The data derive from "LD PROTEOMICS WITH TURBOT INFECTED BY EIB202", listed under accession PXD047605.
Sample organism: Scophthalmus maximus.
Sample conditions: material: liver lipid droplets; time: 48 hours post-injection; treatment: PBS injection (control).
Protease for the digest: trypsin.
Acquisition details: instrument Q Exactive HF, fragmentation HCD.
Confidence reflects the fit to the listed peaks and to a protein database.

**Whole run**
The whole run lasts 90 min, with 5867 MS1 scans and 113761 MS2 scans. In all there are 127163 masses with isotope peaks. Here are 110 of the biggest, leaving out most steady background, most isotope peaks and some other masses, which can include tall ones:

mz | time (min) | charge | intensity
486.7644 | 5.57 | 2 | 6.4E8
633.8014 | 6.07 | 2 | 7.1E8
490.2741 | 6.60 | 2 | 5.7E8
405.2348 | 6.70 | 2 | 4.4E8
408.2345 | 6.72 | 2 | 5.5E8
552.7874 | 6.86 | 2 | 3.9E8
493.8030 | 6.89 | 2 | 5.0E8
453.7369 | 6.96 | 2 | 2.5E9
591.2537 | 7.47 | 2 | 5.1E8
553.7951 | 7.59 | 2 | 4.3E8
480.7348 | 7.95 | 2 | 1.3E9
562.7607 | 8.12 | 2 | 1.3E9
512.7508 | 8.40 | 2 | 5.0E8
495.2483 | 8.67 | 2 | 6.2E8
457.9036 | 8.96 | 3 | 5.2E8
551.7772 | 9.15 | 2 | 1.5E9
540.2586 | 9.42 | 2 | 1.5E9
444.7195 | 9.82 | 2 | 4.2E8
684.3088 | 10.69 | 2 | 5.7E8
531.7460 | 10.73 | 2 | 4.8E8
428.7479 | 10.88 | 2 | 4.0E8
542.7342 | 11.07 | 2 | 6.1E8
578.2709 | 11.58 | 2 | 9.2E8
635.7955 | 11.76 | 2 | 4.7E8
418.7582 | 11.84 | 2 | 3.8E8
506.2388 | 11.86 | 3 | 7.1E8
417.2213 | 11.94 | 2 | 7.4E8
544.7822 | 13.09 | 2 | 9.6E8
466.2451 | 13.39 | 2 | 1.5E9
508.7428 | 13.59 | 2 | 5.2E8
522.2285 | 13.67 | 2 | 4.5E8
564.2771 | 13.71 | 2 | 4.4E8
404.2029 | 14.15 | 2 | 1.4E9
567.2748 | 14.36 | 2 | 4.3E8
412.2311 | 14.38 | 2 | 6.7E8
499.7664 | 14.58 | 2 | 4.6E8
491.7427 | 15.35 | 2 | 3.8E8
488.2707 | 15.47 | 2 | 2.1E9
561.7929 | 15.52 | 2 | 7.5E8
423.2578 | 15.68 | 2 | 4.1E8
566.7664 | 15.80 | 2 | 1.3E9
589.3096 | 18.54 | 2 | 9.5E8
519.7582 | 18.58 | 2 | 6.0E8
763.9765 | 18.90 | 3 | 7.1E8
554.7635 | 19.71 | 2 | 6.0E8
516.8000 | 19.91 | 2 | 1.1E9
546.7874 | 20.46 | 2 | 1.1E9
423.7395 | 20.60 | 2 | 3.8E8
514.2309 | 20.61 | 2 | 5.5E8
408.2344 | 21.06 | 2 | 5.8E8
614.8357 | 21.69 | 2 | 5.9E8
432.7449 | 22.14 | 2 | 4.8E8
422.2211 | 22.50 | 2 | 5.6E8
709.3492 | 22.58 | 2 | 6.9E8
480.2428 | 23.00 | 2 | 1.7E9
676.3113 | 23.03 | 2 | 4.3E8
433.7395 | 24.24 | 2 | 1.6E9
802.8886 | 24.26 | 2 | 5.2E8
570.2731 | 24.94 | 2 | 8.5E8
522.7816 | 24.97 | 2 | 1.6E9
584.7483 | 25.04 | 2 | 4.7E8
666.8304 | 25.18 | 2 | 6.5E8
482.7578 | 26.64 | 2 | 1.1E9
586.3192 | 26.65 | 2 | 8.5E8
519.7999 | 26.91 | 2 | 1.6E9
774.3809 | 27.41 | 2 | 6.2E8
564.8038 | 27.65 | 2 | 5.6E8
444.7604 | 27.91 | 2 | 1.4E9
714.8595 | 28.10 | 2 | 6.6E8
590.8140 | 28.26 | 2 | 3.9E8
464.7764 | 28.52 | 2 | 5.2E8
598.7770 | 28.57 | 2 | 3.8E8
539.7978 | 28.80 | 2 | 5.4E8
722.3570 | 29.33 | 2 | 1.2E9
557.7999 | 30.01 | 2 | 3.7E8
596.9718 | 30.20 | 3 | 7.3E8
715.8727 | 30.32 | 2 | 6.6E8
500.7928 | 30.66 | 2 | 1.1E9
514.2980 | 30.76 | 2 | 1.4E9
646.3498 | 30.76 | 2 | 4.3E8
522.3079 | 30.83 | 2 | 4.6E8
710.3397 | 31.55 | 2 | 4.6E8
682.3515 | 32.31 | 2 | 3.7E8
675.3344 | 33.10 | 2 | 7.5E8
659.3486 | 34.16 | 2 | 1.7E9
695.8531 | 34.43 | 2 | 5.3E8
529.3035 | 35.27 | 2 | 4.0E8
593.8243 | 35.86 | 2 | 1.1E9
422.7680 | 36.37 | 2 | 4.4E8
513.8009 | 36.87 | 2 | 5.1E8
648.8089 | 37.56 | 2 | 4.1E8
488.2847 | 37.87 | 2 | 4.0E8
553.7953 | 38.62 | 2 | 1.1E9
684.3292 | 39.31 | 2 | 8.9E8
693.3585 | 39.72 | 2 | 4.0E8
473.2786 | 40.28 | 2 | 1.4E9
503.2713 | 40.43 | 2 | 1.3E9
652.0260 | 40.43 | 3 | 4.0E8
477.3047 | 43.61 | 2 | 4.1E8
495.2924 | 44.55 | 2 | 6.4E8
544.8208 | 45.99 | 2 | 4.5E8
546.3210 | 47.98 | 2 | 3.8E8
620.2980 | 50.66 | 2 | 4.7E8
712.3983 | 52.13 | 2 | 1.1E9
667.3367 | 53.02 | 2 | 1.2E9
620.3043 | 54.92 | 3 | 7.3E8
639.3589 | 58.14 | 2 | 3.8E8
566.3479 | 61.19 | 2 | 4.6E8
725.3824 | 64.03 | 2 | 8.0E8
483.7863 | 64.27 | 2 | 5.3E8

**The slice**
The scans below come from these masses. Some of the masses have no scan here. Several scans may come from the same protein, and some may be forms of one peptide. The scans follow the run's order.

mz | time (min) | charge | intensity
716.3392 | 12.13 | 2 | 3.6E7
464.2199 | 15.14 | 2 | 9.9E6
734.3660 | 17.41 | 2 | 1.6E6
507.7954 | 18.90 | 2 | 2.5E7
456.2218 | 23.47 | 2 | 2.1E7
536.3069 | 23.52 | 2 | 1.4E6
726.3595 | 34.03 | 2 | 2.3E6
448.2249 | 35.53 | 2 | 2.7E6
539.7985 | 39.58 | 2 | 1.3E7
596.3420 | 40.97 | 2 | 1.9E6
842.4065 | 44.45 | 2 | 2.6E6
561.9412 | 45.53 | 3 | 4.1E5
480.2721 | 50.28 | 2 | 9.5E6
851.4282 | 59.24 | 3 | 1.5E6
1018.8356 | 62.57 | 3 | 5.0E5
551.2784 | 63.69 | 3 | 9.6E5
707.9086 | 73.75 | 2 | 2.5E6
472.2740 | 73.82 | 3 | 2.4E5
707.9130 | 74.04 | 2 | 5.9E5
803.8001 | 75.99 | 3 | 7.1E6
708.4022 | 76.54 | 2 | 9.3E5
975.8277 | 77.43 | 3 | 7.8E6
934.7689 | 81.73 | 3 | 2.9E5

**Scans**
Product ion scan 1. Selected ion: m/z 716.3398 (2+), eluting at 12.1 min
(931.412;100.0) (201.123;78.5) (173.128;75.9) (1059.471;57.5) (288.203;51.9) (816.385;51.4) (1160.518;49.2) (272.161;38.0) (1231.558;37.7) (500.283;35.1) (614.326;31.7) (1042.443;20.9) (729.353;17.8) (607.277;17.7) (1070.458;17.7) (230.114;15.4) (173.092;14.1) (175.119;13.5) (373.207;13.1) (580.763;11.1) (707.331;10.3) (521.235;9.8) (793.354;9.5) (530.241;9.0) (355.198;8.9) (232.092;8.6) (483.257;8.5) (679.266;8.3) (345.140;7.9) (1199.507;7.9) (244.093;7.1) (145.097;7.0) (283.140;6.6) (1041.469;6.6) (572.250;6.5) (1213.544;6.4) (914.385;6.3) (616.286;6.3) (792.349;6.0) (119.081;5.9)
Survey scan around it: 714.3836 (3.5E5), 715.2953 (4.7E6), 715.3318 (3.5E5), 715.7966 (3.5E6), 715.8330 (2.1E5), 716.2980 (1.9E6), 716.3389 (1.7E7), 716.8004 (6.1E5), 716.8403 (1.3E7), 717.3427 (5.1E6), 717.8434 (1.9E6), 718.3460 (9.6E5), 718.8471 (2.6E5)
Proposed sequence: SLATQDSDNPDLR
Assignment confidence: almost certain, 99%
Lower-ranked matches: n/a
Source protein: AP complex subunit beta (ap1b1, A0A8D3AXZ9)
Fragment assignments: 931.412 = y8, 201.123 = b2, 173.128 = a2, 1059.471 = y9, 288.203 = y2, 816.385 = y7, 1160.518 = y10, 272.161 = b3, 1231.558 = y11, 500.283 = y4, 614.326 = y5, 1042.443 = y9-NH3, 729.353 = y6, 607.277 = y11-H2O²⁺, 230.114 = int. TQ, 173.092 = int. AT, 175.119 = y1, 373.207 = b4, 580.763 = y10²⁺, 707.331 = prec-H2O²⁺, 521.235 = y9-H2O²⁺, 530.241 = y9²⁺, 355.198 = b4-H2O, 483.257 = b5-H2O, 345.140 = int. TQD, 244.093 = int. QD, 145.097 = int. AT-CO, 1041.469 = y9-H2O, 572.250 = y10-NH3²⁺, 1213.544 = y11-H2O, 914.385 = b9-H2O

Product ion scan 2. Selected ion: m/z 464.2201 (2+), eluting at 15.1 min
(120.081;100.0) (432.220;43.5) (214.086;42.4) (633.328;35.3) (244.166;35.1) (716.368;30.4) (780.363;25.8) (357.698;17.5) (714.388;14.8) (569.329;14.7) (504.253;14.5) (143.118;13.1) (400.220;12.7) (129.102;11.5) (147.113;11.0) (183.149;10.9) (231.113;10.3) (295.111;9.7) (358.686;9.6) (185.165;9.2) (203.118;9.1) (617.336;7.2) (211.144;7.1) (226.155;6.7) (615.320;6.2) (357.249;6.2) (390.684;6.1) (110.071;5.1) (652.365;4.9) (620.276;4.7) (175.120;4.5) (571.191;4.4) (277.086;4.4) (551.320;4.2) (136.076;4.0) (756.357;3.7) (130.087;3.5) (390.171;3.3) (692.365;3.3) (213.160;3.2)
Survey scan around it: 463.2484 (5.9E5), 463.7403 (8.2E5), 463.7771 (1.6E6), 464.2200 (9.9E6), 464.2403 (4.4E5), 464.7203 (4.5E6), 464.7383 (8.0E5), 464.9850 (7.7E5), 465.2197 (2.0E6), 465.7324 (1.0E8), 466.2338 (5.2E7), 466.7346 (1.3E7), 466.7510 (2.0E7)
Proposed sequence: FM[Oxidation]EM[Oxidation]LPK
Assignment confidence: almost certain, 99%
Lower-ranked matches: n/a
Source protein: AP complex subunit beta (ap1b1, A0A8D3AXZ9)
Fragment assignments: 120.081 = imm F, 432.220 = prec-CH4SO²⁺, 633.328 = y5, 244.166 = y2, 716.368 = y6-CH4SO, 780.363 = y6, 569.329 = y5-CH4SO, 129.102 = y1-H2O, 147.113 = y1, 183.149 = int. LP-CO, 231.113 = b2-CH4SO, 295.111 = b2, 358.686 = y6-CH4SO²⁺, 211.144 = int. LP, 226.155 = y2-H2O, 615.320 = y5-H2O, 357.249 = y3, 390.684 = y6²⁺, 620.276 = b5-CH4SO, 571.191 = b4, 277.086 = int. M[Oxidation]E, 130.087 = y1-NH3, 390.171 = int. EM[Oxidation]L

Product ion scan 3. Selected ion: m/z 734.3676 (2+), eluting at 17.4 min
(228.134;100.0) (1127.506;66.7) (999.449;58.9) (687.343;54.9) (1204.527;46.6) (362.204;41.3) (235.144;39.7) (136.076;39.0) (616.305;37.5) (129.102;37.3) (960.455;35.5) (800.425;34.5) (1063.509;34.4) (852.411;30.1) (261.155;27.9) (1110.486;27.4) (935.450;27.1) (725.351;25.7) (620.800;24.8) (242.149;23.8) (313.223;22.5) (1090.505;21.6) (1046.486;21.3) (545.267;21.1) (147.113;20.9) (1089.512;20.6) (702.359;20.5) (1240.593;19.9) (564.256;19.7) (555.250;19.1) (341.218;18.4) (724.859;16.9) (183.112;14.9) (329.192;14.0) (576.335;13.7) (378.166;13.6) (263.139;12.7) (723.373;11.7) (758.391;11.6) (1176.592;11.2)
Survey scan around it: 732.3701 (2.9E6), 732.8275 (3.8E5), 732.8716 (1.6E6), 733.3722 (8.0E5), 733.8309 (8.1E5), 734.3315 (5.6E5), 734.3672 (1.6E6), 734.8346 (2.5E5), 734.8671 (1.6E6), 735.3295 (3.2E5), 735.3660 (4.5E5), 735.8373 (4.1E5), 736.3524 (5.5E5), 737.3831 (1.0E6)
Proposed sequence: AGVIQM[Oxidation]EM[Oxidation]TLTNK
Assignment confidence: highly likely, 90%
Lower-ranked matches: n/a
Source protein: AP complex subunit beta (ap1b1, A0A8D3AXZ9)
Fragment assignments: 228.134 = b3, 1127.506 = y9, 999.449 = y8, 362.204 = y3, 129.102 = y1-H2O, 1063.509 = y9-CH4SO, 852.411 = y7, 261.155 = y2, 1110.486 = y9-NH3, 935.450 = y8-CH4SO, 725.351 = prec-H2O²⁺, 620.800 = y10²⁺, 242.149 = int. IQ, 313.223 = a4, 147.113 = y1, 702.359 = prec-CH4SO²⁺, 1240.593 = y10, 564.256 = y9²⁺, 555.250 = y9-H2O²⁺, 341.218 = b4, 576.335 = y5, 723.373 = y6, 1176.592 = y10-CH4SO

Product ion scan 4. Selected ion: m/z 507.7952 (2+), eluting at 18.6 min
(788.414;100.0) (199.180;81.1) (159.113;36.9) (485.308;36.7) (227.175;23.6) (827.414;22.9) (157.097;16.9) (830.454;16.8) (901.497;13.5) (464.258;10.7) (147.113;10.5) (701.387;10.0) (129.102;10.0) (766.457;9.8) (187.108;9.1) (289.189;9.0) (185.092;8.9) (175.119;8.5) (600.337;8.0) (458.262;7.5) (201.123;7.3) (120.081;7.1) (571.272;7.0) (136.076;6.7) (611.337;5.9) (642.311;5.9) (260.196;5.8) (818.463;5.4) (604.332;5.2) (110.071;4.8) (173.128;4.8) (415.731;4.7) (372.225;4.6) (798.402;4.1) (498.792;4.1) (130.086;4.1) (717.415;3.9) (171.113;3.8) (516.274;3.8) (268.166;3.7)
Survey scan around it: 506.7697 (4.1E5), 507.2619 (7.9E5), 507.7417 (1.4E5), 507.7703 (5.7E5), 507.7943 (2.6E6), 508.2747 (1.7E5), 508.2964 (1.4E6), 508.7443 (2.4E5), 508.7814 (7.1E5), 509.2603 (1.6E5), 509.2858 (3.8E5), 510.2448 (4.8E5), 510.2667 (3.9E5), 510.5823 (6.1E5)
Proposed sequence: LLSTDPVAAK
Assignment confidence: almost certain, 99%
Lower-ranked matches: n/a
Source protein: AP complex subunit beta (ap1b1, A0A8D3AXZ9)
Fragment assignments: 788.414 = y8, 199.180 = a2, 485.308 = y5, 227.175 = b2, 901.497 = y9, 147.113 = y1, 701.387 = y7, 129.102 = y1-H2O, 289.189 = y3, 600.337 = y6, 201.123 = y2-NH3, 498.792 = prec-H2O²⁺, 130.086 = y1-NH3, 171.113 = int. VA, 268.166 = int. PVA

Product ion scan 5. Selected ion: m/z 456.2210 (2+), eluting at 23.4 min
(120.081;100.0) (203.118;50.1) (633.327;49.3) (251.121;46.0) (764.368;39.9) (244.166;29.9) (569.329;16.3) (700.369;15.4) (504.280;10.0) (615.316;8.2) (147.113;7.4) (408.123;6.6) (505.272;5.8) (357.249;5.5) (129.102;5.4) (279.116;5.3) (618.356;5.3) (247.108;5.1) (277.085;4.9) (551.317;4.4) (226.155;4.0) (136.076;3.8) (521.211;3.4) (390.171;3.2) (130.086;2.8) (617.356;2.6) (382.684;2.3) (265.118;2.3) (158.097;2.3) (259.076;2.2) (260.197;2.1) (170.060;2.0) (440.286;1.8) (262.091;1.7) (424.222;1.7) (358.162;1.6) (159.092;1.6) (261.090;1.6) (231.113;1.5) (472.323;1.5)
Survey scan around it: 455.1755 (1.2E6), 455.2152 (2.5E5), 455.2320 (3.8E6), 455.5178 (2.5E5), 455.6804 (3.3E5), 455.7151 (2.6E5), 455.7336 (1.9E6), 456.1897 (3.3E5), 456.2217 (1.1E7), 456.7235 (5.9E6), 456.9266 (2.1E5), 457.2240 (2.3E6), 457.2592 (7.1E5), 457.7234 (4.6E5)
Relative to scan 2, the neutral mass is about 16.00 Da lighter. The peaks in common include that scan's y1, y2, y3 and y5. Moved by the same mass, divided by the ion's charge: scan 2's b2 to 279.116, y6 to 764.368, y6²⁺ to 382.684.
Proposed sequence: FMEM[Oxidation]LPK
Assignment confidence: almost certain, 99%
Lower-ranked matches: n/a
Source protein: AP complex subunit beta (ap1b1, A0A8D3AXZ9)
Fragment assignments: 120.081 = imm F, 633.327 = y5, 251.121 = a2, 764.368 = y6, 244.166 = y2, 569.329 = y5-CH4SO, 700.369 = y6-CH4SO, 504.280 = y4, 615.316 = y5-H2O, 147.113 = y1, 408.123 = int. MEM[Oxidation], 357.249 = y3, 129.102 = y1-H2O, 279.116 = b2, 277.085 = int. EM[Oxidation], 226.155 = y2-H2O, 521.211 = int. MEM[Oxidation]L, 390.171 = int. EM[Oxidation]L, 130.086 = y1-NH3, 382.684 = y6²⁺, 259.076 = int. EM[Oxidation]-H2O, 440.286 = y4-CH4SO, 424.222 = prec-CH4SO²⁺, 261.090 = int. ME

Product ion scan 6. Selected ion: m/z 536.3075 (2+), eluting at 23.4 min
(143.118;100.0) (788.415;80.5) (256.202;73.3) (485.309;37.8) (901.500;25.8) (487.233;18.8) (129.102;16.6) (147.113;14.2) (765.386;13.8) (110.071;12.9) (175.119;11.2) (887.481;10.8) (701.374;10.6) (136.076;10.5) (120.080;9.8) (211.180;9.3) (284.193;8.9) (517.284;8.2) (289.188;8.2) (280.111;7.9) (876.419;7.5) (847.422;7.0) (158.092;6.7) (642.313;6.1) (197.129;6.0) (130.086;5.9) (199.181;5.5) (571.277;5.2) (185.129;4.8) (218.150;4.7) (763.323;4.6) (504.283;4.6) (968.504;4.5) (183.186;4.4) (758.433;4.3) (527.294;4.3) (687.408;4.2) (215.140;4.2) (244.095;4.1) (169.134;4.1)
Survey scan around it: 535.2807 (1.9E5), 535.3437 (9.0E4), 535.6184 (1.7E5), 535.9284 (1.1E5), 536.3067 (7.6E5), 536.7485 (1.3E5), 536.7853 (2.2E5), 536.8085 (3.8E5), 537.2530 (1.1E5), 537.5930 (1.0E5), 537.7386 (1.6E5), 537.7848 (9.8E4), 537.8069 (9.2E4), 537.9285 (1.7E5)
Against scan 4, the neutral mass is about 57.02 Da heavier. The peaks in common include that scan's y1, y3, y5, y8 and y9. Shifted by that mass: scan 4's b2 to 284.193.
Proposed sequence: [Carbamidomethyl]-LLSTDPVAAK
Assignment confidence: highly likely, 85%
Lower-ranked matches: n/a
Source protein: AP complex subunit beta (ap1b1, A0A8D3AXZ9)
Fragment assignments: 143.118 = a1, 788.415 = y8, 256.202 = a2, 485.309 = y5, 901.500 = y9, 129.102 = y1-H2O, 147.113 = y1, 284.193 = b2, 289.188 = y3, 197.129 = int. PV, 130.086 = y1-NH3, 218.150 = y2, 169.134 = int. PV-CO

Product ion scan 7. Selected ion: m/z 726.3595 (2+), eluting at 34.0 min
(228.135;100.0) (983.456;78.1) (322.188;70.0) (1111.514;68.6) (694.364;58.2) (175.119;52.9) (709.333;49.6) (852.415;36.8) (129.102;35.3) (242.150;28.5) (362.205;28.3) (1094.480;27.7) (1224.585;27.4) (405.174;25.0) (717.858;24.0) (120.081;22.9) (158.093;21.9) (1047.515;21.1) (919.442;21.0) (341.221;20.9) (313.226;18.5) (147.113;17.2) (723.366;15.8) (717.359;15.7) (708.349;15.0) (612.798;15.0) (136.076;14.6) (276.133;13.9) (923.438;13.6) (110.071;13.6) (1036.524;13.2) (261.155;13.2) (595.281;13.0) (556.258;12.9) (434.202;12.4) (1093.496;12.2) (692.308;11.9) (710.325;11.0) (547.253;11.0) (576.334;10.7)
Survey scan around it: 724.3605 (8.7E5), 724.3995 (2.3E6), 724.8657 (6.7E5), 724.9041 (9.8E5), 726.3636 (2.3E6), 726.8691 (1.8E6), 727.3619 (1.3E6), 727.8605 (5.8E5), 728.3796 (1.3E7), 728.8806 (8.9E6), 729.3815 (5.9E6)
Compared with scan 3, the neutral mass is about 16.02 Da lighter. The peaks in common include that scan's b3, b4, y1, y2, y3, y5, y6 and y7. Moved by the same mass, divided by the ion's charge: scan 3's y8 to 983.456, y9 to 1111.514, y9²⁺ to 556.258, y10 to 1224.585, y10²⁺ to 612.798.
Proposed sequence: AGVIQMEM[Oxidation]TLTNK
Assignment confidence: highly likely, 90%
Lower-ranked matches: n/a
Source protein: AP complex subunit beta (ap1b1, A0A8D3AXZ9)
Fragment assignments: 228.135 = b3, 983.456 = y8, 1111.514 = y9, 694.364 = prec-CH4SO²⁺, 852.415 = y7, 129.102 = y1-H2O, 242.150 = int. IQ, 362.205 = y3, 1094.480 = y9-NH3, 1224.585 = y10, 717.858 = prec-NH3²⁺, 1047.515 = y9-CH4SO, 341.221 = b4, 313.226 = a4, 147.113 = y1, 723.366 = y6, 717.359 = prec-H2O²⁺, 612.798 = y10²⁺, 261.155 = y2, 556.258 = y9²⁺, 1093.496 = y9-H2O, 547.253 = y9-H2O²⁺, 576.334 = y5

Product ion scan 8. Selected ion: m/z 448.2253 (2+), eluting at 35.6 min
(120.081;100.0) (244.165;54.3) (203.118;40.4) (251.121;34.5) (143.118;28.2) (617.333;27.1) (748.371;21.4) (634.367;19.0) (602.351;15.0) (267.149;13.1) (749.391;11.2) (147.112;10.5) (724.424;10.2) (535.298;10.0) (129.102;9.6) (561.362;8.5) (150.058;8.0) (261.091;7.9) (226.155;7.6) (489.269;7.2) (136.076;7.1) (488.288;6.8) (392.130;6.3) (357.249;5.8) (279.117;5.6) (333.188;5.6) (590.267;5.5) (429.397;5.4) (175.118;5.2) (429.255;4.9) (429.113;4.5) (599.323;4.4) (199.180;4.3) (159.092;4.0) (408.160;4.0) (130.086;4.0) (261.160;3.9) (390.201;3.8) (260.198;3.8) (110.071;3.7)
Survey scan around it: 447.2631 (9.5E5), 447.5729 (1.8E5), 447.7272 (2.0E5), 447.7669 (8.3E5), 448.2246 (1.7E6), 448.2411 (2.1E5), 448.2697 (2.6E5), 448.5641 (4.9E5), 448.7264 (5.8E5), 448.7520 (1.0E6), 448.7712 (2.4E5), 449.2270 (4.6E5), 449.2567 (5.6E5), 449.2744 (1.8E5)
Against scan 5, this peptide measures about 15.99 Da lighter. Recurring here: that scan's b2, y1, y2 and y3. Shifted by that mass: that scan's y4 to 488.288, y5 to 617.333, y6 to 748.371.
Proposed sequence: FMEMLPK
Assignment confidence: almost certain, 99%
Lower-ranked matches: n/a
Source protein: AP complex subunit beta (ap1b1, A0A8D3AXZ9)
Fragment assignments: 120.081 = imm F, 244.165 = y2, 251.121 = a2, 617.333 = y5, 748.371 = y6, 147.112 = y1, 129.102 = y1-H2O, 261.091 = int. ME, 226.155 = y2-H2O, 488.288 = y4, 392.130 = int. MEM, 357.249 = y3, 279.117 = b2, 599.323 = y5-H2O, 408.160 = b3, 130.086 = y1-NH3

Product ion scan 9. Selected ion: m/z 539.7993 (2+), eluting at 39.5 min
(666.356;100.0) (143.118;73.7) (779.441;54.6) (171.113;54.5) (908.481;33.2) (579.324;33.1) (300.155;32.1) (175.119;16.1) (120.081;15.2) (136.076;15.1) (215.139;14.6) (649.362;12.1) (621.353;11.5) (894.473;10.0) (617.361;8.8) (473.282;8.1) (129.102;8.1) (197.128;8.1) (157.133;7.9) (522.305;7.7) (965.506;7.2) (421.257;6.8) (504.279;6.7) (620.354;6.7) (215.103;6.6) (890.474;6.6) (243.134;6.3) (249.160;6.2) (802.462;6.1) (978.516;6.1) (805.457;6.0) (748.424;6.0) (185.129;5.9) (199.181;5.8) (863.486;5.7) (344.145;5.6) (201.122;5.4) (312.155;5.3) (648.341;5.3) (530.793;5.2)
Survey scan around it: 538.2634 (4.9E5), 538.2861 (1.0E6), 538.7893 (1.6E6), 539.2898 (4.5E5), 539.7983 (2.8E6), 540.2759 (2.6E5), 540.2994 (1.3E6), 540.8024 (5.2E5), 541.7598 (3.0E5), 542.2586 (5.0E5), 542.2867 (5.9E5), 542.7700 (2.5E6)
Proposed sequence: GLEISGTFVR
Assignment confidence: almost certain, 99%
Lower-ranked matches: n/a
Source protein: AP complex subunit beta (ap1b1, A0A8D3AXZ9)
Fragment assignments: 666.356 = y6, 143.118 = a2, 779.441 = y7, 171.113 = b2, 908.481 = y8, 579.324 = y5, 300.155 = b3, 175.119 = y1, 120.081 = imm F, 215.139 = int. LE-CO, 522.305 = y4, 421.257 = y3, 890.474 = y8-H2O, 243.134 = int. LE, 201.122 = int. IS, 648.341 = y6-H2O, 530.793 = prec-H2O²⁺
Likely also present: LANYLETVR [z=2] - 185.129 = b2, 504.279 = y4, 617.361 = y5, 894.473 = y7, 965.506 = y8

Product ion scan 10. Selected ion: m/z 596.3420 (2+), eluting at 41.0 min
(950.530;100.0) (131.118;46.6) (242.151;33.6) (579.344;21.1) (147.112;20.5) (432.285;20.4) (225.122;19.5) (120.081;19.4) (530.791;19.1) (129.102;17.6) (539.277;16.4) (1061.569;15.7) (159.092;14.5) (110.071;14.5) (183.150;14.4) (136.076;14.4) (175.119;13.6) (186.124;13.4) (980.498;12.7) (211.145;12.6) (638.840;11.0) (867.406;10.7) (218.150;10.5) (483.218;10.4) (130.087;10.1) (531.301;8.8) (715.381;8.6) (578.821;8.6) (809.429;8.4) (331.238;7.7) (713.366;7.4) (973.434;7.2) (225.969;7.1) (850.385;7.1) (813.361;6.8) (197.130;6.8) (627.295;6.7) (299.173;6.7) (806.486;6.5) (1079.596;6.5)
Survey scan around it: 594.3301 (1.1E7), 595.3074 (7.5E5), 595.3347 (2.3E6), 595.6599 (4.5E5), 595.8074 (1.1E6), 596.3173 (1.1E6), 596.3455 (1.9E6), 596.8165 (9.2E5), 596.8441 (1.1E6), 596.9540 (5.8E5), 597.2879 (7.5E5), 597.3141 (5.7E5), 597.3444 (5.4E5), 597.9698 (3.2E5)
Proposed sequence: LQGSNIFTIAK
Assignment confidence: almost certain, 99%
Lower-ranked matches: n/a
Source protein: AP complex subunit beta (ap1b1, A0A8D3AXZ9)
Fragment assignments: 950.530 = y9, 242.151 = b2, 579.344 = y5, 147.112 = y1, 432.285 = y4, 225.122 = b2-NH3, 120.081 = imm F, 530.791 = y10-H2O²⁺, 129.102 = y1-H2O, 1061.569 = y10-NH3, 218.150 = y2, 483.218 = b5-NH3, 130.087 = y1-NH3, 331.238 = y3, 299.173 = b3, 806.486 = y7

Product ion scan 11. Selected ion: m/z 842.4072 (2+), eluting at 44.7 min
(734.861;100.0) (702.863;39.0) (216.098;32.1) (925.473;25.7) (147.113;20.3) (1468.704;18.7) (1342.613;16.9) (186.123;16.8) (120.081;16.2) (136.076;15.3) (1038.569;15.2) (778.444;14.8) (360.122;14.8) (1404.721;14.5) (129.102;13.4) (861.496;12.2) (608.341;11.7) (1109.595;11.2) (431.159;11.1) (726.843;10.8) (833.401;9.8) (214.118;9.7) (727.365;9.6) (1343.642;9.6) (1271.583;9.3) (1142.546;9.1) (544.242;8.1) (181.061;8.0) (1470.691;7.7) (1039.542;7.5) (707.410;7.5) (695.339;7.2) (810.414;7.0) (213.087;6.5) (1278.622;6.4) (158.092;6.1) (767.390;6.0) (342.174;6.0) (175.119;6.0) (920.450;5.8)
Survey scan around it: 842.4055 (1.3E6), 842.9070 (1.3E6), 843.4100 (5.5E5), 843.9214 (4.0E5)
Proposed sequence: SQPDMAIM[Dioxidation]AVNTFVK
Assignment confidence: less likely, 20%
Lower-ranked matches: SQPDM[Dioxidation]AIMAVNTFVK, less likely, 15%
Too few site-determining ions to place the modification firmly.
Source protein: AP complex subunit beta (ap1b1, A0A8D3AXZ9), if the peptide is right
Fragment assignments for the first candidate: 734.861 = y13²⁺, 216.098 = b2, 147.113 = y1, 1468.704 = y13, 120.081 = imm F, 778.444 = y7, 129.102 = y1-H2O, 608.341 = y5, 833.401 = prec-H2O²⁺, 707.410 = y6

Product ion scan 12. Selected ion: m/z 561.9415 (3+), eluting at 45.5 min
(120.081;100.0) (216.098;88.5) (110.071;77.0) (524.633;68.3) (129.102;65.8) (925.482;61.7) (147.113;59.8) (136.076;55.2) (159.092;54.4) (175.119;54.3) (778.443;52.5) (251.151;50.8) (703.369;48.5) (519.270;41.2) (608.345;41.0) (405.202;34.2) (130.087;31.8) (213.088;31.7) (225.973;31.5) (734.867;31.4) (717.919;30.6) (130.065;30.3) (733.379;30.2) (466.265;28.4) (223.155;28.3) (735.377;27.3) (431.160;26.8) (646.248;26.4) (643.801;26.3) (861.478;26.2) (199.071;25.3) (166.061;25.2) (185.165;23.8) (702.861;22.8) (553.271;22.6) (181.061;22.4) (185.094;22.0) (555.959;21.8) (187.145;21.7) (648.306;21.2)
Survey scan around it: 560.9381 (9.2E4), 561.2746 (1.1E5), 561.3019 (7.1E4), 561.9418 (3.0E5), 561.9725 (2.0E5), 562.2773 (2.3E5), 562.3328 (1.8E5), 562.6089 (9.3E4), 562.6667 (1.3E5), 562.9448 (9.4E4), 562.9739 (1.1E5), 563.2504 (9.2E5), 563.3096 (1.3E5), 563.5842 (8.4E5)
Proposed sequence: SQPDM[Oxidation]AIM[Oxidation]AVNTFVK
Assignment confidence: highly likely, 90%
Lower-ranked matches: n/a
Source protein: AP complex subunit beta (ap1b1, A0A8D3AXZ9)
Fragment assignments: 120.081 = imm F, 216.098 = b2, 129.102 = y1-H2O, 925.482 = y8, 147.113 = y1, 778.443 = y7, 608.345 = y5, 130.087 = y1-NH3, 734.867 = y13²⁺, 431.160 = int. PDM[Oxidation]A, 646.248 = b6, 861.478 = y8-CH4SO, 199.071 = b2-NH3, 702.861 = y13-CH4SO²⁺

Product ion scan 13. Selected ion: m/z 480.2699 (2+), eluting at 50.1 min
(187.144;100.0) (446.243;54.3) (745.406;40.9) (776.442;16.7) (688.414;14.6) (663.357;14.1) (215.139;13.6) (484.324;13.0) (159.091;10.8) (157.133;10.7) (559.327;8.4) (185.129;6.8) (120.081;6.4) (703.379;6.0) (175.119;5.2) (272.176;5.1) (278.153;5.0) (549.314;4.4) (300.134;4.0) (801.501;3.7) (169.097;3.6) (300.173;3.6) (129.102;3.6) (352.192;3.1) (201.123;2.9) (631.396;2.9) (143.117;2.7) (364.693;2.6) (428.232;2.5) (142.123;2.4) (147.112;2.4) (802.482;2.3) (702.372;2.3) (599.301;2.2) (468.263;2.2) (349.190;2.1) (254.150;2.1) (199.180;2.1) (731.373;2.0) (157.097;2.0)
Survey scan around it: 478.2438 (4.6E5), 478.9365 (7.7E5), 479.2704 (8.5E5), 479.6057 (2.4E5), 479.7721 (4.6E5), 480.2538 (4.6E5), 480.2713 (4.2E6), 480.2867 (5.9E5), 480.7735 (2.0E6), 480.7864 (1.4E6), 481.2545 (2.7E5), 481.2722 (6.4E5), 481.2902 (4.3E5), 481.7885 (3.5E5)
Proposed sequence: TIWLPAMK
Assignment confidence: highly likely, 90%
Lower-ranked matches: n/a
Source protein: AP complex subunit beta (ap1b1, A0A8D3AXZ9)
Fragment assignments: 187.144 = a2, 446.243 = y4, 745.406 = y6, 215.139 = b2, 159.091 = imm W, 559.327 = y5, 272.176 = int. IW-CO, 278.153 = y2, 169.097 = int. PA, 300.173 = int. IW, 129.102 = y1-H2O, 364.693 = y6-NH3²⁺, 428.232 = y4-H2O, 147.112 = y1, 468.263 = int. WLPA, 349.190 = y3

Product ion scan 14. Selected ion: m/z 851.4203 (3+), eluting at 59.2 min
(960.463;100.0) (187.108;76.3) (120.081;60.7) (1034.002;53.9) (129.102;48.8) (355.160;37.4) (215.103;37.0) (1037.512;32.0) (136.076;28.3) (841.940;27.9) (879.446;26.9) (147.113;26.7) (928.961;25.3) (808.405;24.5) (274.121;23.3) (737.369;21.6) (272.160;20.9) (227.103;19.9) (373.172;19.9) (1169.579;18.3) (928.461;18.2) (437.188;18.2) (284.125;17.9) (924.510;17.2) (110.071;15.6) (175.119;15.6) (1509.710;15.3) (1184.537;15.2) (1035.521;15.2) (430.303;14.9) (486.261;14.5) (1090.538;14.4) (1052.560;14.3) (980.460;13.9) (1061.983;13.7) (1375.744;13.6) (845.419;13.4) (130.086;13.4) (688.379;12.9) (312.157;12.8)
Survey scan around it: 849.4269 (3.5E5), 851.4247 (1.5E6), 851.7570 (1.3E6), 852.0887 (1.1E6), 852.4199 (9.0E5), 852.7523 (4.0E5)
Proposed sequence: DVSALFPDVVNC[Carbamidomethyl]M[Oxidation]QTDNLELKK
Assignment confidence: highly likely, 90%
Lower-ranked matches: n/a
Source protein: AP complex subunit beta (ap1b1, A0A8D3AXZ9)
Fragment assignments: 960.463 = y16²⁺, 187.108 = a2, 120.081 = imm F, 1034.002 = y17²⁺, 129.102 = y1-H2O, 355.160 = b4-H2O, 215.103 = b2, 147.113 = y1, 928.961 = y16-CH4SO²⁺ M+1, 272.160 = int. SAL, 373.172 = b4, 1169.579 = y20²⁺, 928.461 = y16-CH4SO²⁺, 284.125 = b3-H2O, 1509.710 = y12, 486.261 = b5, 1090.538 = y18²⁺, 845.419 = b8, 130.086 = y1-NH3, 312.157 = int. PDV

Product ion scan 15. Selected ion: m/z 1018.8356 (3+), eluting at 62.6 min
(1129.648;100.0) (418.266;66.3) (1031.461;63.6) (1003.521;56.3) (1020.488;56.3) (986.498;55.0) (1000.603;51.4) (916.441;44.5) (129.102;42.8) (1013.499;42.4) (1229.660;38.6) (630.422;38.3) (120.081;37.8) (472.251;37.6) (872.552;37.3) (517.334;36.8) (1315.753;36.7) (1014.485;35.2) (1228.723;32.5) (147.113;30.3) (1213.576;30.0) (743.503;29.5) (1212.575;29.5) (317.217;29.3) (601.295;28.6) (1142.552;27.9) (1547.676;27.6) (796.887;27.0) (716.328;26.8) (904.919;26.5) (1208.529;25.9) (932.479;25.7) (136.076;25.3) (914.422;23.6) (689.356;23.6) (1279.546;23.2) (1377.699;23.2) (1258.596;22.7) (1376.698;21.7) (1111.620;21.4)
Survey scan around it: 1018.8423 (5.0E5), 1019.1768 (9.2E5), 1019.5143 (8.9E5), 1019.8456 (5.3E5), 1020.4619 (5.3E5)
Proposed sequence: KYPNKYESVIATLC[Carbamidomethyl]ENLDSLDEPEAR
Assignment confidence: highly likely, 90%
Lower-ranked matches: n/a
Source protein: AP complex subunit beta (ap1b1, A0A8D3AXZ9)
Fragment assignments: 1031.461 = y9, 1003.521 = b17-H2O²⁺, 916.441 = y8, 472.251 = y4, 1014.485 = y18-NH3²⁺, 1212.575 = y21²⁺, 601.295 = y5, 1547.676 = y13, 716.328 = y6, 136.076 = imm Y, 689.356 = b12-NH3²⁺, 1377.699 = b12-NH3, 1258.596 = y11, 1376.698 = b12-H2O

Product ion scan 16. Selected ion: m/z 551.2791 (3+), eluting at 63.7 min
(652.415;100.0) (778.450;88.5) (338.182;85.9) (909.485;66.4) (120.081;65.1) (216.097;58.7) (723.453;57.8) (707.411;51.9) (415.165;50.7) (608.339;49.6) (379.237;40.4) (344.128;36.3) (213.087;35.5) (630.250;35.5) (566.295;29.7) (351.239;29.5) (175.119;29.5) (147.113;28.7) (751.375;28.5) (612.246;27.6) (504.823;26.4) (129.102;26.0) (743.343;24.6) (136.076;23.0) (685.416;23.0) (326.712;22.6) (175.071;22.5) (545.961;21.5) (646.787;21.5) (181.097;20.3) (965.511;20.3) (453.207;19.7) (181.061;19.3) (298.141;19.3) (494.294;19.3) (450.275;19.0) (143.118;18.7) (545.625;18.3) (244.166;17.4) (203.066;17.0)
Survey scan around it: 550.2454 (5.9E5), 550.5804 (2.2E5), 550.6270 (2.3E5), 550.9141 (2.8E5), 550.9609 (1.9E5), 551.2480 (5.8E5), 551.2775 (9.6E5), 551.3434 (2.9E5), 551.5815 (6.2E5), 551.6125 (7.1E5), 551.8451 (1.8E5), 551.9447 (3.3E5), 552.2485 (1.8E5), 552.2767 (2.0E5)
Relative to scan 12, the neutral mass is about 31.99 Da lighter. The peaks in common include that scan's b2, y1, y5 and y7.
Proposed sequence: SQPDMAIMAVNTFVK
Assignment confidence: almost certain, 99%
Lower-ranked matches: n/a
Source protein: AP complex subunit beta (ap1b1, A0A8D3AXZ9)
Fragment assignments: 778.450 = y7, 909.485 = y8, 120.081 = imm F, 216.097 = b2, 707.411 = y6, 415.165 = int. PDMA, 608.339 = y5, 344.128 = int. PDM, 630.250 = b6, 147.113 = y1, 612.246 = b6-H2O, 129.102 = y1-H2O, 743.343 = b7, 494.294 = y4

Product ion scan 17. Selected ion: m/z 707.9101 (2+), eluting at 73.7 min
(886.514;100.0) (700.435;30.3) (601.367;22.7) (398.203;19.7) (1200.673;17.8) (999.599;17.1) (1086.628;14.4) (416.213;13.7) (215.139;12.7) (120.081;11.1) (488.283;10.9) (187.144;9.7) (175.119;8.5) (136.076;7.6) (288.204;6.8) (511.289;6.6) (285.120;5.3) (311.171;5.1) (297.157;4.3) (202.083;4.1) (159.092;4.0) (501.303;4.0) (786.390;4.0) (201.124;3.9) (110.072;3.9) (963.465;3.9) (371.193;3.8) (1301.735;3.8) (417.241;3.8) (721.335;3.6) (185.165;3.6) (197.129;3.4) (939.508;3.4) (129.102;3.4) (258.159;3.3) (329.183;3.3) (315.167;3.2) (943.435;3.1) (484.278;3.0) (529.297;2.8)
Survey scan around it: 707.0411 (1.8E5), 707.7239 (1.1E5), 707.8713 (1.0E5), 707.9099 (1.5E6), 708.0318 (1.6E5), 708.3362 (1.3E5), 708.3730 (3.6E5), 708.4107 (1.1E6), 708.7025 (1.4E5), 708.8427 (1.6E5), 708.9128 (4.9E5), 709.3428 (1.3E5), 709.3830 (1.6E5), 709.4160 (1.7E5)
Proposed sequence: LTNSIWVLAELR
Assignment confidence: almost certain, 99%
Lower-ranked matches: n/a
Source protein: AP complex subunit beta (ap1b1, A0A8D3AXZ9)
Fragment assignments: 886.514 = y7, 700.435 = y6, 601.367 = y5, 398.203 = b4-H2O, 1200.673 = y10, 999.599 = y8, 1086.628 = y9, 416.213 = b4, 215.139 = b2, 488.283 = y4, 187.144 = a2, 175.119 = y1, 288.204 = y2, 511.289 = b5-H2O, 311.171 = b3-H2O, 297.157 = int. NSI-H2O, 202.083 = int. NS, 159.092 = imm W, 501.303 = a5, 201.124 = int. SI, 417.241 = y3, 197.129 = b2-H2O, 329.183 = b3, 315.167 = int. NSI, 529.297 = b5

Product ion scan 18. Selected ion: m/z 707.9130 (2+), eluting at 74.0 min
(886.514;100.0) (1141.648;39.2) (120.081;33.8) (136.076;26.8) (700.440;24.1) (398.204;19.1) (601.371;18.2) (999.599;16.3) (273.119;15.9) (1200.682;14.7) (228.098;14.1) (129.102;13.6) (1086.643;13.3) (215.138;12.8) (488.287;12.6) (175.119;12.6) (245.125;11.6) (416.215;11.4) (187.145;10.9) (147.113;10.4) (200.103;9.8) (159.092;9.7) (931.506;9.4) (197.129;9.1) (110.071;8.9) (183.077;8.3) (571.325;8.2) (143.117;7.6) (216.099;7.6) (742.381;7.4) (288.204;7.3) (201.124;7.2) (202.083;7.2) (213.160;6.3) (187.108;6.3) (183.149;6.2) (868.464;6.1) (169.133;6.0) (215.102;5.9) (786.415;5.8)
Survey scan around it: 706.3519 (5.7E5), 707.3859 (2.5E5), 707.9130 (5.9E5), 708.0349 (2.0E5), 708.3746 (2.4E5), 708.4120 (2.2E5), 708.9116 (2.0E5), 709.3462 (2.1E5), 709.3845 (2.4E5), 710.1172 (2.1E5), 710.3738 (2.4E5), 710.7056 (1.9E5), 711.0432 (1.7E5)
Same precursor as scan 17 and at about the same time. Recurring here: scan 17's y2, y4, y5, y6, y7, y8, y9 and y10.
Proposed sequence: LTNSIWVLAELR
Assignment confidence: highly likely, 90%
Lower-ranked matches: n/a
Source protein: AP complex subunit beta (ap1b1, A0A8D3AXZ9)
Fragment assignments: 886.514 = y7, 700.440 = y6, 398.204 = b4-H2O, 601.371 = y5, 999.599 = y8, 1200.682 = y10, 1086.643 = y9, 215.138 = b2, 488.287 = y4, 175.119 = y1, 416.215 = b4, 187.145 = a2, 159.092 = imm W, 197.129 = b2-H2O, 216.099 = int. TN, 288.204 = y2, 201.124 = int. SI, 202.083 = int. NS, 213.160 = int. VL

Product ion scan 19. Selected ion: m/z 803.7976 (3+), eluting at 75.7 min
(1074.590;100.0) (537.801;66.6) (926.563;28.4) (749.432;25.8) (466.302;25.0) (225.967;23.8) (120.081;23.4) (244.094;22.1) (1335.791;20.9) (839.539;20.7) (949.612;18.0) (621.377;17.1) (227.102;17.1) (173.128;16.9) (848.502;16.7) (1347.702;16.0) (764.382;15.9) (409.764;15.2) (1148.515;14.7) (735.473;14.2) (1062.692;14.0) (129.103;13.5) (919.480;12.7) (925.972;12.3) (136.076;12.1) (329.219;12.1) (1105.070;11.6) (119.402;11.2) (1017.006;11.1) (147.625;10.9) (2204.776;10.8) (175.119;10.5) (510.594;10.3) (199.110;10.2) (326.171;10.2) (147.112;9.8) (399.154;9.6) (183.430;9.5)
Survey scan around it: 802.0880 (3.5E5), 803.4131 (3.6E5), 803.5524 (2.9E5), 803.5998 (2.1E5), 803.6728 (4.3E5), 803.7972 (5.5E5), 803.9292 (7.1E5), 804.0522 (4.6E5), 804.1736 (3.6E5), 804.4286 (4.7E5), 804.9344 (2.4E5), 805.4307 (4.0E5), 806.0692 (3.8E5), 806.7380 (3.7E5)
Proposed sequence: KLSPPLVTLLSGEPEVQYVALR
Assignment confidence: highly likely, 90%
Lower-ranked matches: n/a
Source protein: a variant or close relative of AP complex subunit beta (ap1b1, A0A8D3AXZ9)
Fragment assignments: 1074.590 = y9, 537.801 = y9²⁺, 749.432 = y6, 466.302 = b9-H2O²⁺, 1335.791 = b13, 949.612 = b9, 621.377 = y5, 227.102 = int. EP, 848.502 = y7, 1347.702 = y12, 409.764 = b8-H2O²⁺, 735.473 = b7, 1062.692 = b10, 136.076 = imm Y, 329.219 = b3, 175.119 = y1, 199.110 = int. EP-CO, 326.171 = int. PEV

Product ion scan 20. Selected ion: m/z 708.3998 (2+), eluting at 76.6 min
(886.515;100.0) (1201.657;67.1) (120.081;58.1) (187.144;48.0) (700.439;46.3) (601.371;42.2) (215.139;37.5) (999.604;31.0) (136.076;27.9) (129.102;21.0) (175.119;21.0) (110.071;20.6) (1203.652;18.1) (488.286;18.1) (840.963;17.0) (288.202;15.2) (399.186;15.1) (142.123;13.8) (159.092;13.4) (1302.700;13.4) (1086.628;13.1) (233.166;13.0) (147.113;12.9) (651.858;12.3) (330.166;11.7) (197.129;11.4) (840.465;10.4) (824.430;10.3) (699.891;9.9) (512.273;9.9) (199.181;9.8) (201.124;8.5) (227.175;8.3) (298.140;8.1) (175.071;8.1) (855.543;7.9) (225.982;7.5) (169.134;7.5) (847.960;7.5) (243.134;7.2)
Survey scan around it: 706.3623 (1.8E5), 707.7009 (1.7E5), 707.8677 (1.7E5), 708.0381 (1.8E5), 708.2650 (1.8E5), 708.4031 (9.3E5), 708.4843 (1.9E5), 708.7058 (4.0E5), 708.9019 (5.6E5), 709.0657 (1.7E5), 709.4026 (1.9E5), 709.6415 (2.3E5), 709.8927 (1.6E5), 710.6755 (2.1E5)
Compared with scan 18, this peptide measures about 0.97 Da heavier. The peaks in common include that scan's y1, y2, y4, y5, y6, y7, y8 and y9. Shifted by that mass: that scan's y10 to 1201.657.
Proposed sequence: LTN[Deamidated]SIWVLAELR
Assignment confidence: almost certain, 99%
Lower-ranked matches: n/a
Source protein: AP complex subunit beta (ap1b1, A0A8D3AXZ9)
Fragment assignments: 886.515 = y7, 1201.657 = y10, 187.144 = a2, 700.439 = y6, 601.371 = y5, 215.139 = b2, 999.604 = y8, 175.119 = y1, 488.286 = y4, 288.202 = y2, 399.186 = b4-H2O, 159.092 = imm W, 1302.700 = y11, 1086.628 = y9, 651.858 = y11²⁺, 330.166 = b3, 197.129 = b2-H2O, 699.891 = prec-NH3²⁺, 512.273 = b5-H2O, 201.124 = int. SI, 243.134 = int. EL

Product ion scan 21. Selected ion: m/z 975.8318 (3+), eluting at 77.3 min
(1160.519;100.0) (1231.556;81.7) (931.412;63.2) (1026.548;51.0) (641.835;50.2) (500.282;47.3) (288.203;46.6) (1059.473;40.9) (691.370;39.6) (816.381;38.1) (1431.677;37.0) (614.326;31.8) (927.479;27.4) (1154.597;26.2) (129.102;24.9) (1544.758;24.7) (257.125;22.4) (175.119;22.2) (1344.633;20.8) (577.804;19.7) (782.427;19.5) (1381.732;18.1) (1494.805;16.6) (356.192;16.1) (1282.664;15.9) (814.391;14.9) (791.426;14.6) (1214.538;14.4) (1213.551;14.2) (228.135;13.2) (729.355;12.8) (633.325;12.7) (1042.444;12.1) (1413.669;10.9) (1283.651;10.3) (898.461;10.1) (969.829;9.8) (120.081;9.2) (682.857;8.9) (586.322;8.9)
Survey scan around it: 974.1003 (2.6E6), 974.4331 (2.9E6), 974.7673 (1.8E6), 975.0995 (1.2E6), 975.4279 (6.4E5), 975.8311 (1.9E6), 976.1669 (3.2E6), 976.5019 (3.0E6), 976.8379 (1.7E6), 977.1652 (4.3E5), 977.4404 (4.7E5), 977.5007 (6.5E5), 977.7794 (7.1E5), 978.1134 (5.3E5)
Against scan 1, the neutral mass is about 1493.81 Da heavier. The peaks in common include scan 1's y4, y5, y6, y7, y8, y9, y10 and y11.
Proposed sequence: KPTETQELVQQVLSLATQDSDNPDLR
Assignment confidence: almost certain, 99%
Lower-ranked matches: n/a
Source protein: AP complex subunit beta (ap1b1, A0A8D3AXZ9)
Fragment assignments: 1160.519 = y10, 1231.556 = y11, 931.412 = y8, 1026.548 = b9, 641.835 = b11²⁺, 500.282 = y4, 288.203 = y2, 1059.473 = y9, 691.370 = b12²⁺, 816.381 = y7, 1431.677 = y13, 614.326 = y5, 927.479 = b8, 1154.597 = b10, 1544.758 = y14, 257.125 = int. QQ, 175.119 = y1, 1344.633 = y12, 577.804 = b10²⁺, 782.427 = b14-H2O²⁺, 1381.732 = b12, 1494.805 = b13, 356.192 = int. VQQ, 1282.664 = b11, 814.391 = b7, 791.426 = b14²⁺, 1214.538 = y11-NH3, 1213.551 = y11-H2O, 228.135 = int. VQ, 729.355 = y6, 633.325 = b11-NH3²⁺, 1042.444 = y9-NH3, 1413.669 = y13-H2O, 969.829 = prec-H2O³⁺, 682.857 = b12-NH3²⁺

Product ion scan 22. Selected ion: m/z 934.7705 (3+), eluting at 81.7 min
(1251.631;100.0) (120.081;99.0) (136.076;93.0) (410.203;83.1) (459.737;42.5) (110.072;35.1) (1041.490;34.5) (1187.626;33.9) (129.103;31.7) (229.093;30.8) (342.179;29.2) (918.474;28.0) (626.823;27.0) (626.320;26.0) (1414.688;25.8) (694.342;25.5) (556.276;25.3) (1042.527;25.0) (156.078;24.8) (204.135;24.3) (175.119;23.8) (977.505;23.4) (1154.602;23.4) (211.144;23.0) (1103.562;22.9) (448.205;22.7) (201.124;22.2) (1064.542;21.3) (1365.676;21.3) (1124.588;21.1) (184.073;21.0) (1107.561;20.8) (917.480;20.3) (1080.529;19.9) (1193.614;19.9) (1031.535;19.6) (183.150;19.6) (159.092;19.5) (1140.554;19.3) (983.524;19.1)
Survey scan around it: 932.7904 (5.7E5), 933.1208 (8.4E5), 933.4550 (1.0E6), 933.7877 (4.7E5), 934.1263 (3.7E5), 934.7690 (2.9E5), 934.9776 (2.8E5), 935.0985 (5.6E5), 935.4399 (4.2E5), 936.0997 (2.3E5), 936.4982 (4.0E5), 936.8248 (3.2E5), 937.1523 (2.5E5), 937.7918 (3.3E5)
Proposed sequence: NNIDVFYFSC[Carbamidomethyl]QYPISM[Oxidation]LFVEDGK
Assignment confidence: highly likely, 90%
Lower-ranked matches: n/a
Source protein: AP complex subunit beta (ap1b1, A0A8D3AXZ9)
Fragment assignments: 1251.631 = y11, 120.081 = imm F, 136.076 = imm Y, 1041.490 = y9, 1187.626 = y11-CH4SO, 129.103 = y1-H2O, 229.093 = b2, 342.179 = b3, 626.823 = y11²⁺ M+1, 626.320 = y11²⁺, 1414.688 = y12, 694.342 = y6, 556.276 = b5, 204.135 = y2, 211.144 = int. PI, 448.205 = y4, 201.124 = int. IS, 183.150 = int. PI-CO

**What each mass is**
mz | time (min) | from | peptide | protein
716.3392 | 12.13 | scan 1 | SLATQDSDNPDLR | ap1b1
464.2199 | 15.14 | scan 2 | FM[Oxidation]EM[Oxidation]LPK | ap1b1
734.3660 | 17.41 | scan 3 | AGVIQM[Oxidation]EM[Oxidation]TLTNK | ap1b1
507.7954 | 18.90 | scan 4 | LLSTDPVAAK | ap1b1
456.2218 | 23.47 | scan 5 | FMEM[Oxidation]LPK | ap1b1
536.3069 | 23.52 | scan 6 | [Carbamidomethyl]-LLSTDPVAAK | ap1b1
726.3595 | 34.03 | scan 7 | AGVIQMEM[Oxidation]TLTNK | ap1b1
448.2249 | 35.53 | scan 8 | FMEMLPK | ap1b1
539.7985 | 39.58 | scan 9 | GLEISGTFVR | ap1b1
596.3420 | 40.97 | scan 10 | LQGSNIFTIAK | ap1b1
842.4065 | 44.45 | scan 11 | SQPDMAIM[Dioxidation]AVNTFVK (only a guess) | ap1b1, if the peptide is right
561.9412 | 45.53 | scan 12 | SQPDM[Oxidation]AIM[Oxidation]AVNTFVK | ap1b1
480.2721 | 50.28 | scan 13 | TIWLPAMK | ap1b1
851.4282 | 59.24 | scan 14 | DVSALFPDVVNC[Carbamidomethyl]M[Oxidation]QTDNLELKK | ap1b1
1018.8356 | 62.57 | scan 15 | KYPNKYESVIATLC[Carbamidomethyl]ENLDSLDEPEAR | ap1b1
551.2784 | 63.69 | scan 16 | SQPDMAIMAVNTFVK | ap1b1
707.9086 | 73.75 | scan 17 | LTNSIWVLAELR | ap1b1
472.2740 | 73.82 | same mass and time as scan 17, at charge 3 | LTNSIWVLAELR | ap1b1
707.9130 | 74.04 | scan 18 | LTNSIWVLAELR | ap1b1
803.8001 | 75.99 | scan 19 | KLSPPLVTLLSGEPEVQYVALR | a variant or close relative of ap1b1
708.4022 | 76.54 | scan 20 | LTN[Deamidated]SIWVLAELR | ap1b1
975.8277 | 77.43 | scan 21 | KPTETQELVQQVLSLATQDSDNPDLR | ap1b1
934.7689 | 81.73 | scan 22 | NNIDVFYFSC[Carbamidomethyl]QYPISM[Oxidation]LFVEDGK | ap1b1

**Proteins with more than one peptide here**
- Scans 1, 2, 3, 4, 5, 6, 7, 8, 9, 10, 12, 13, 14, 15, 16, 17, 18, 19, 20, 21 and 22: 14 peptides of AP complex subunit beta (ap1b1, A0A8D3AXZ9) or of its close relatives. Scan 11 may belong here too.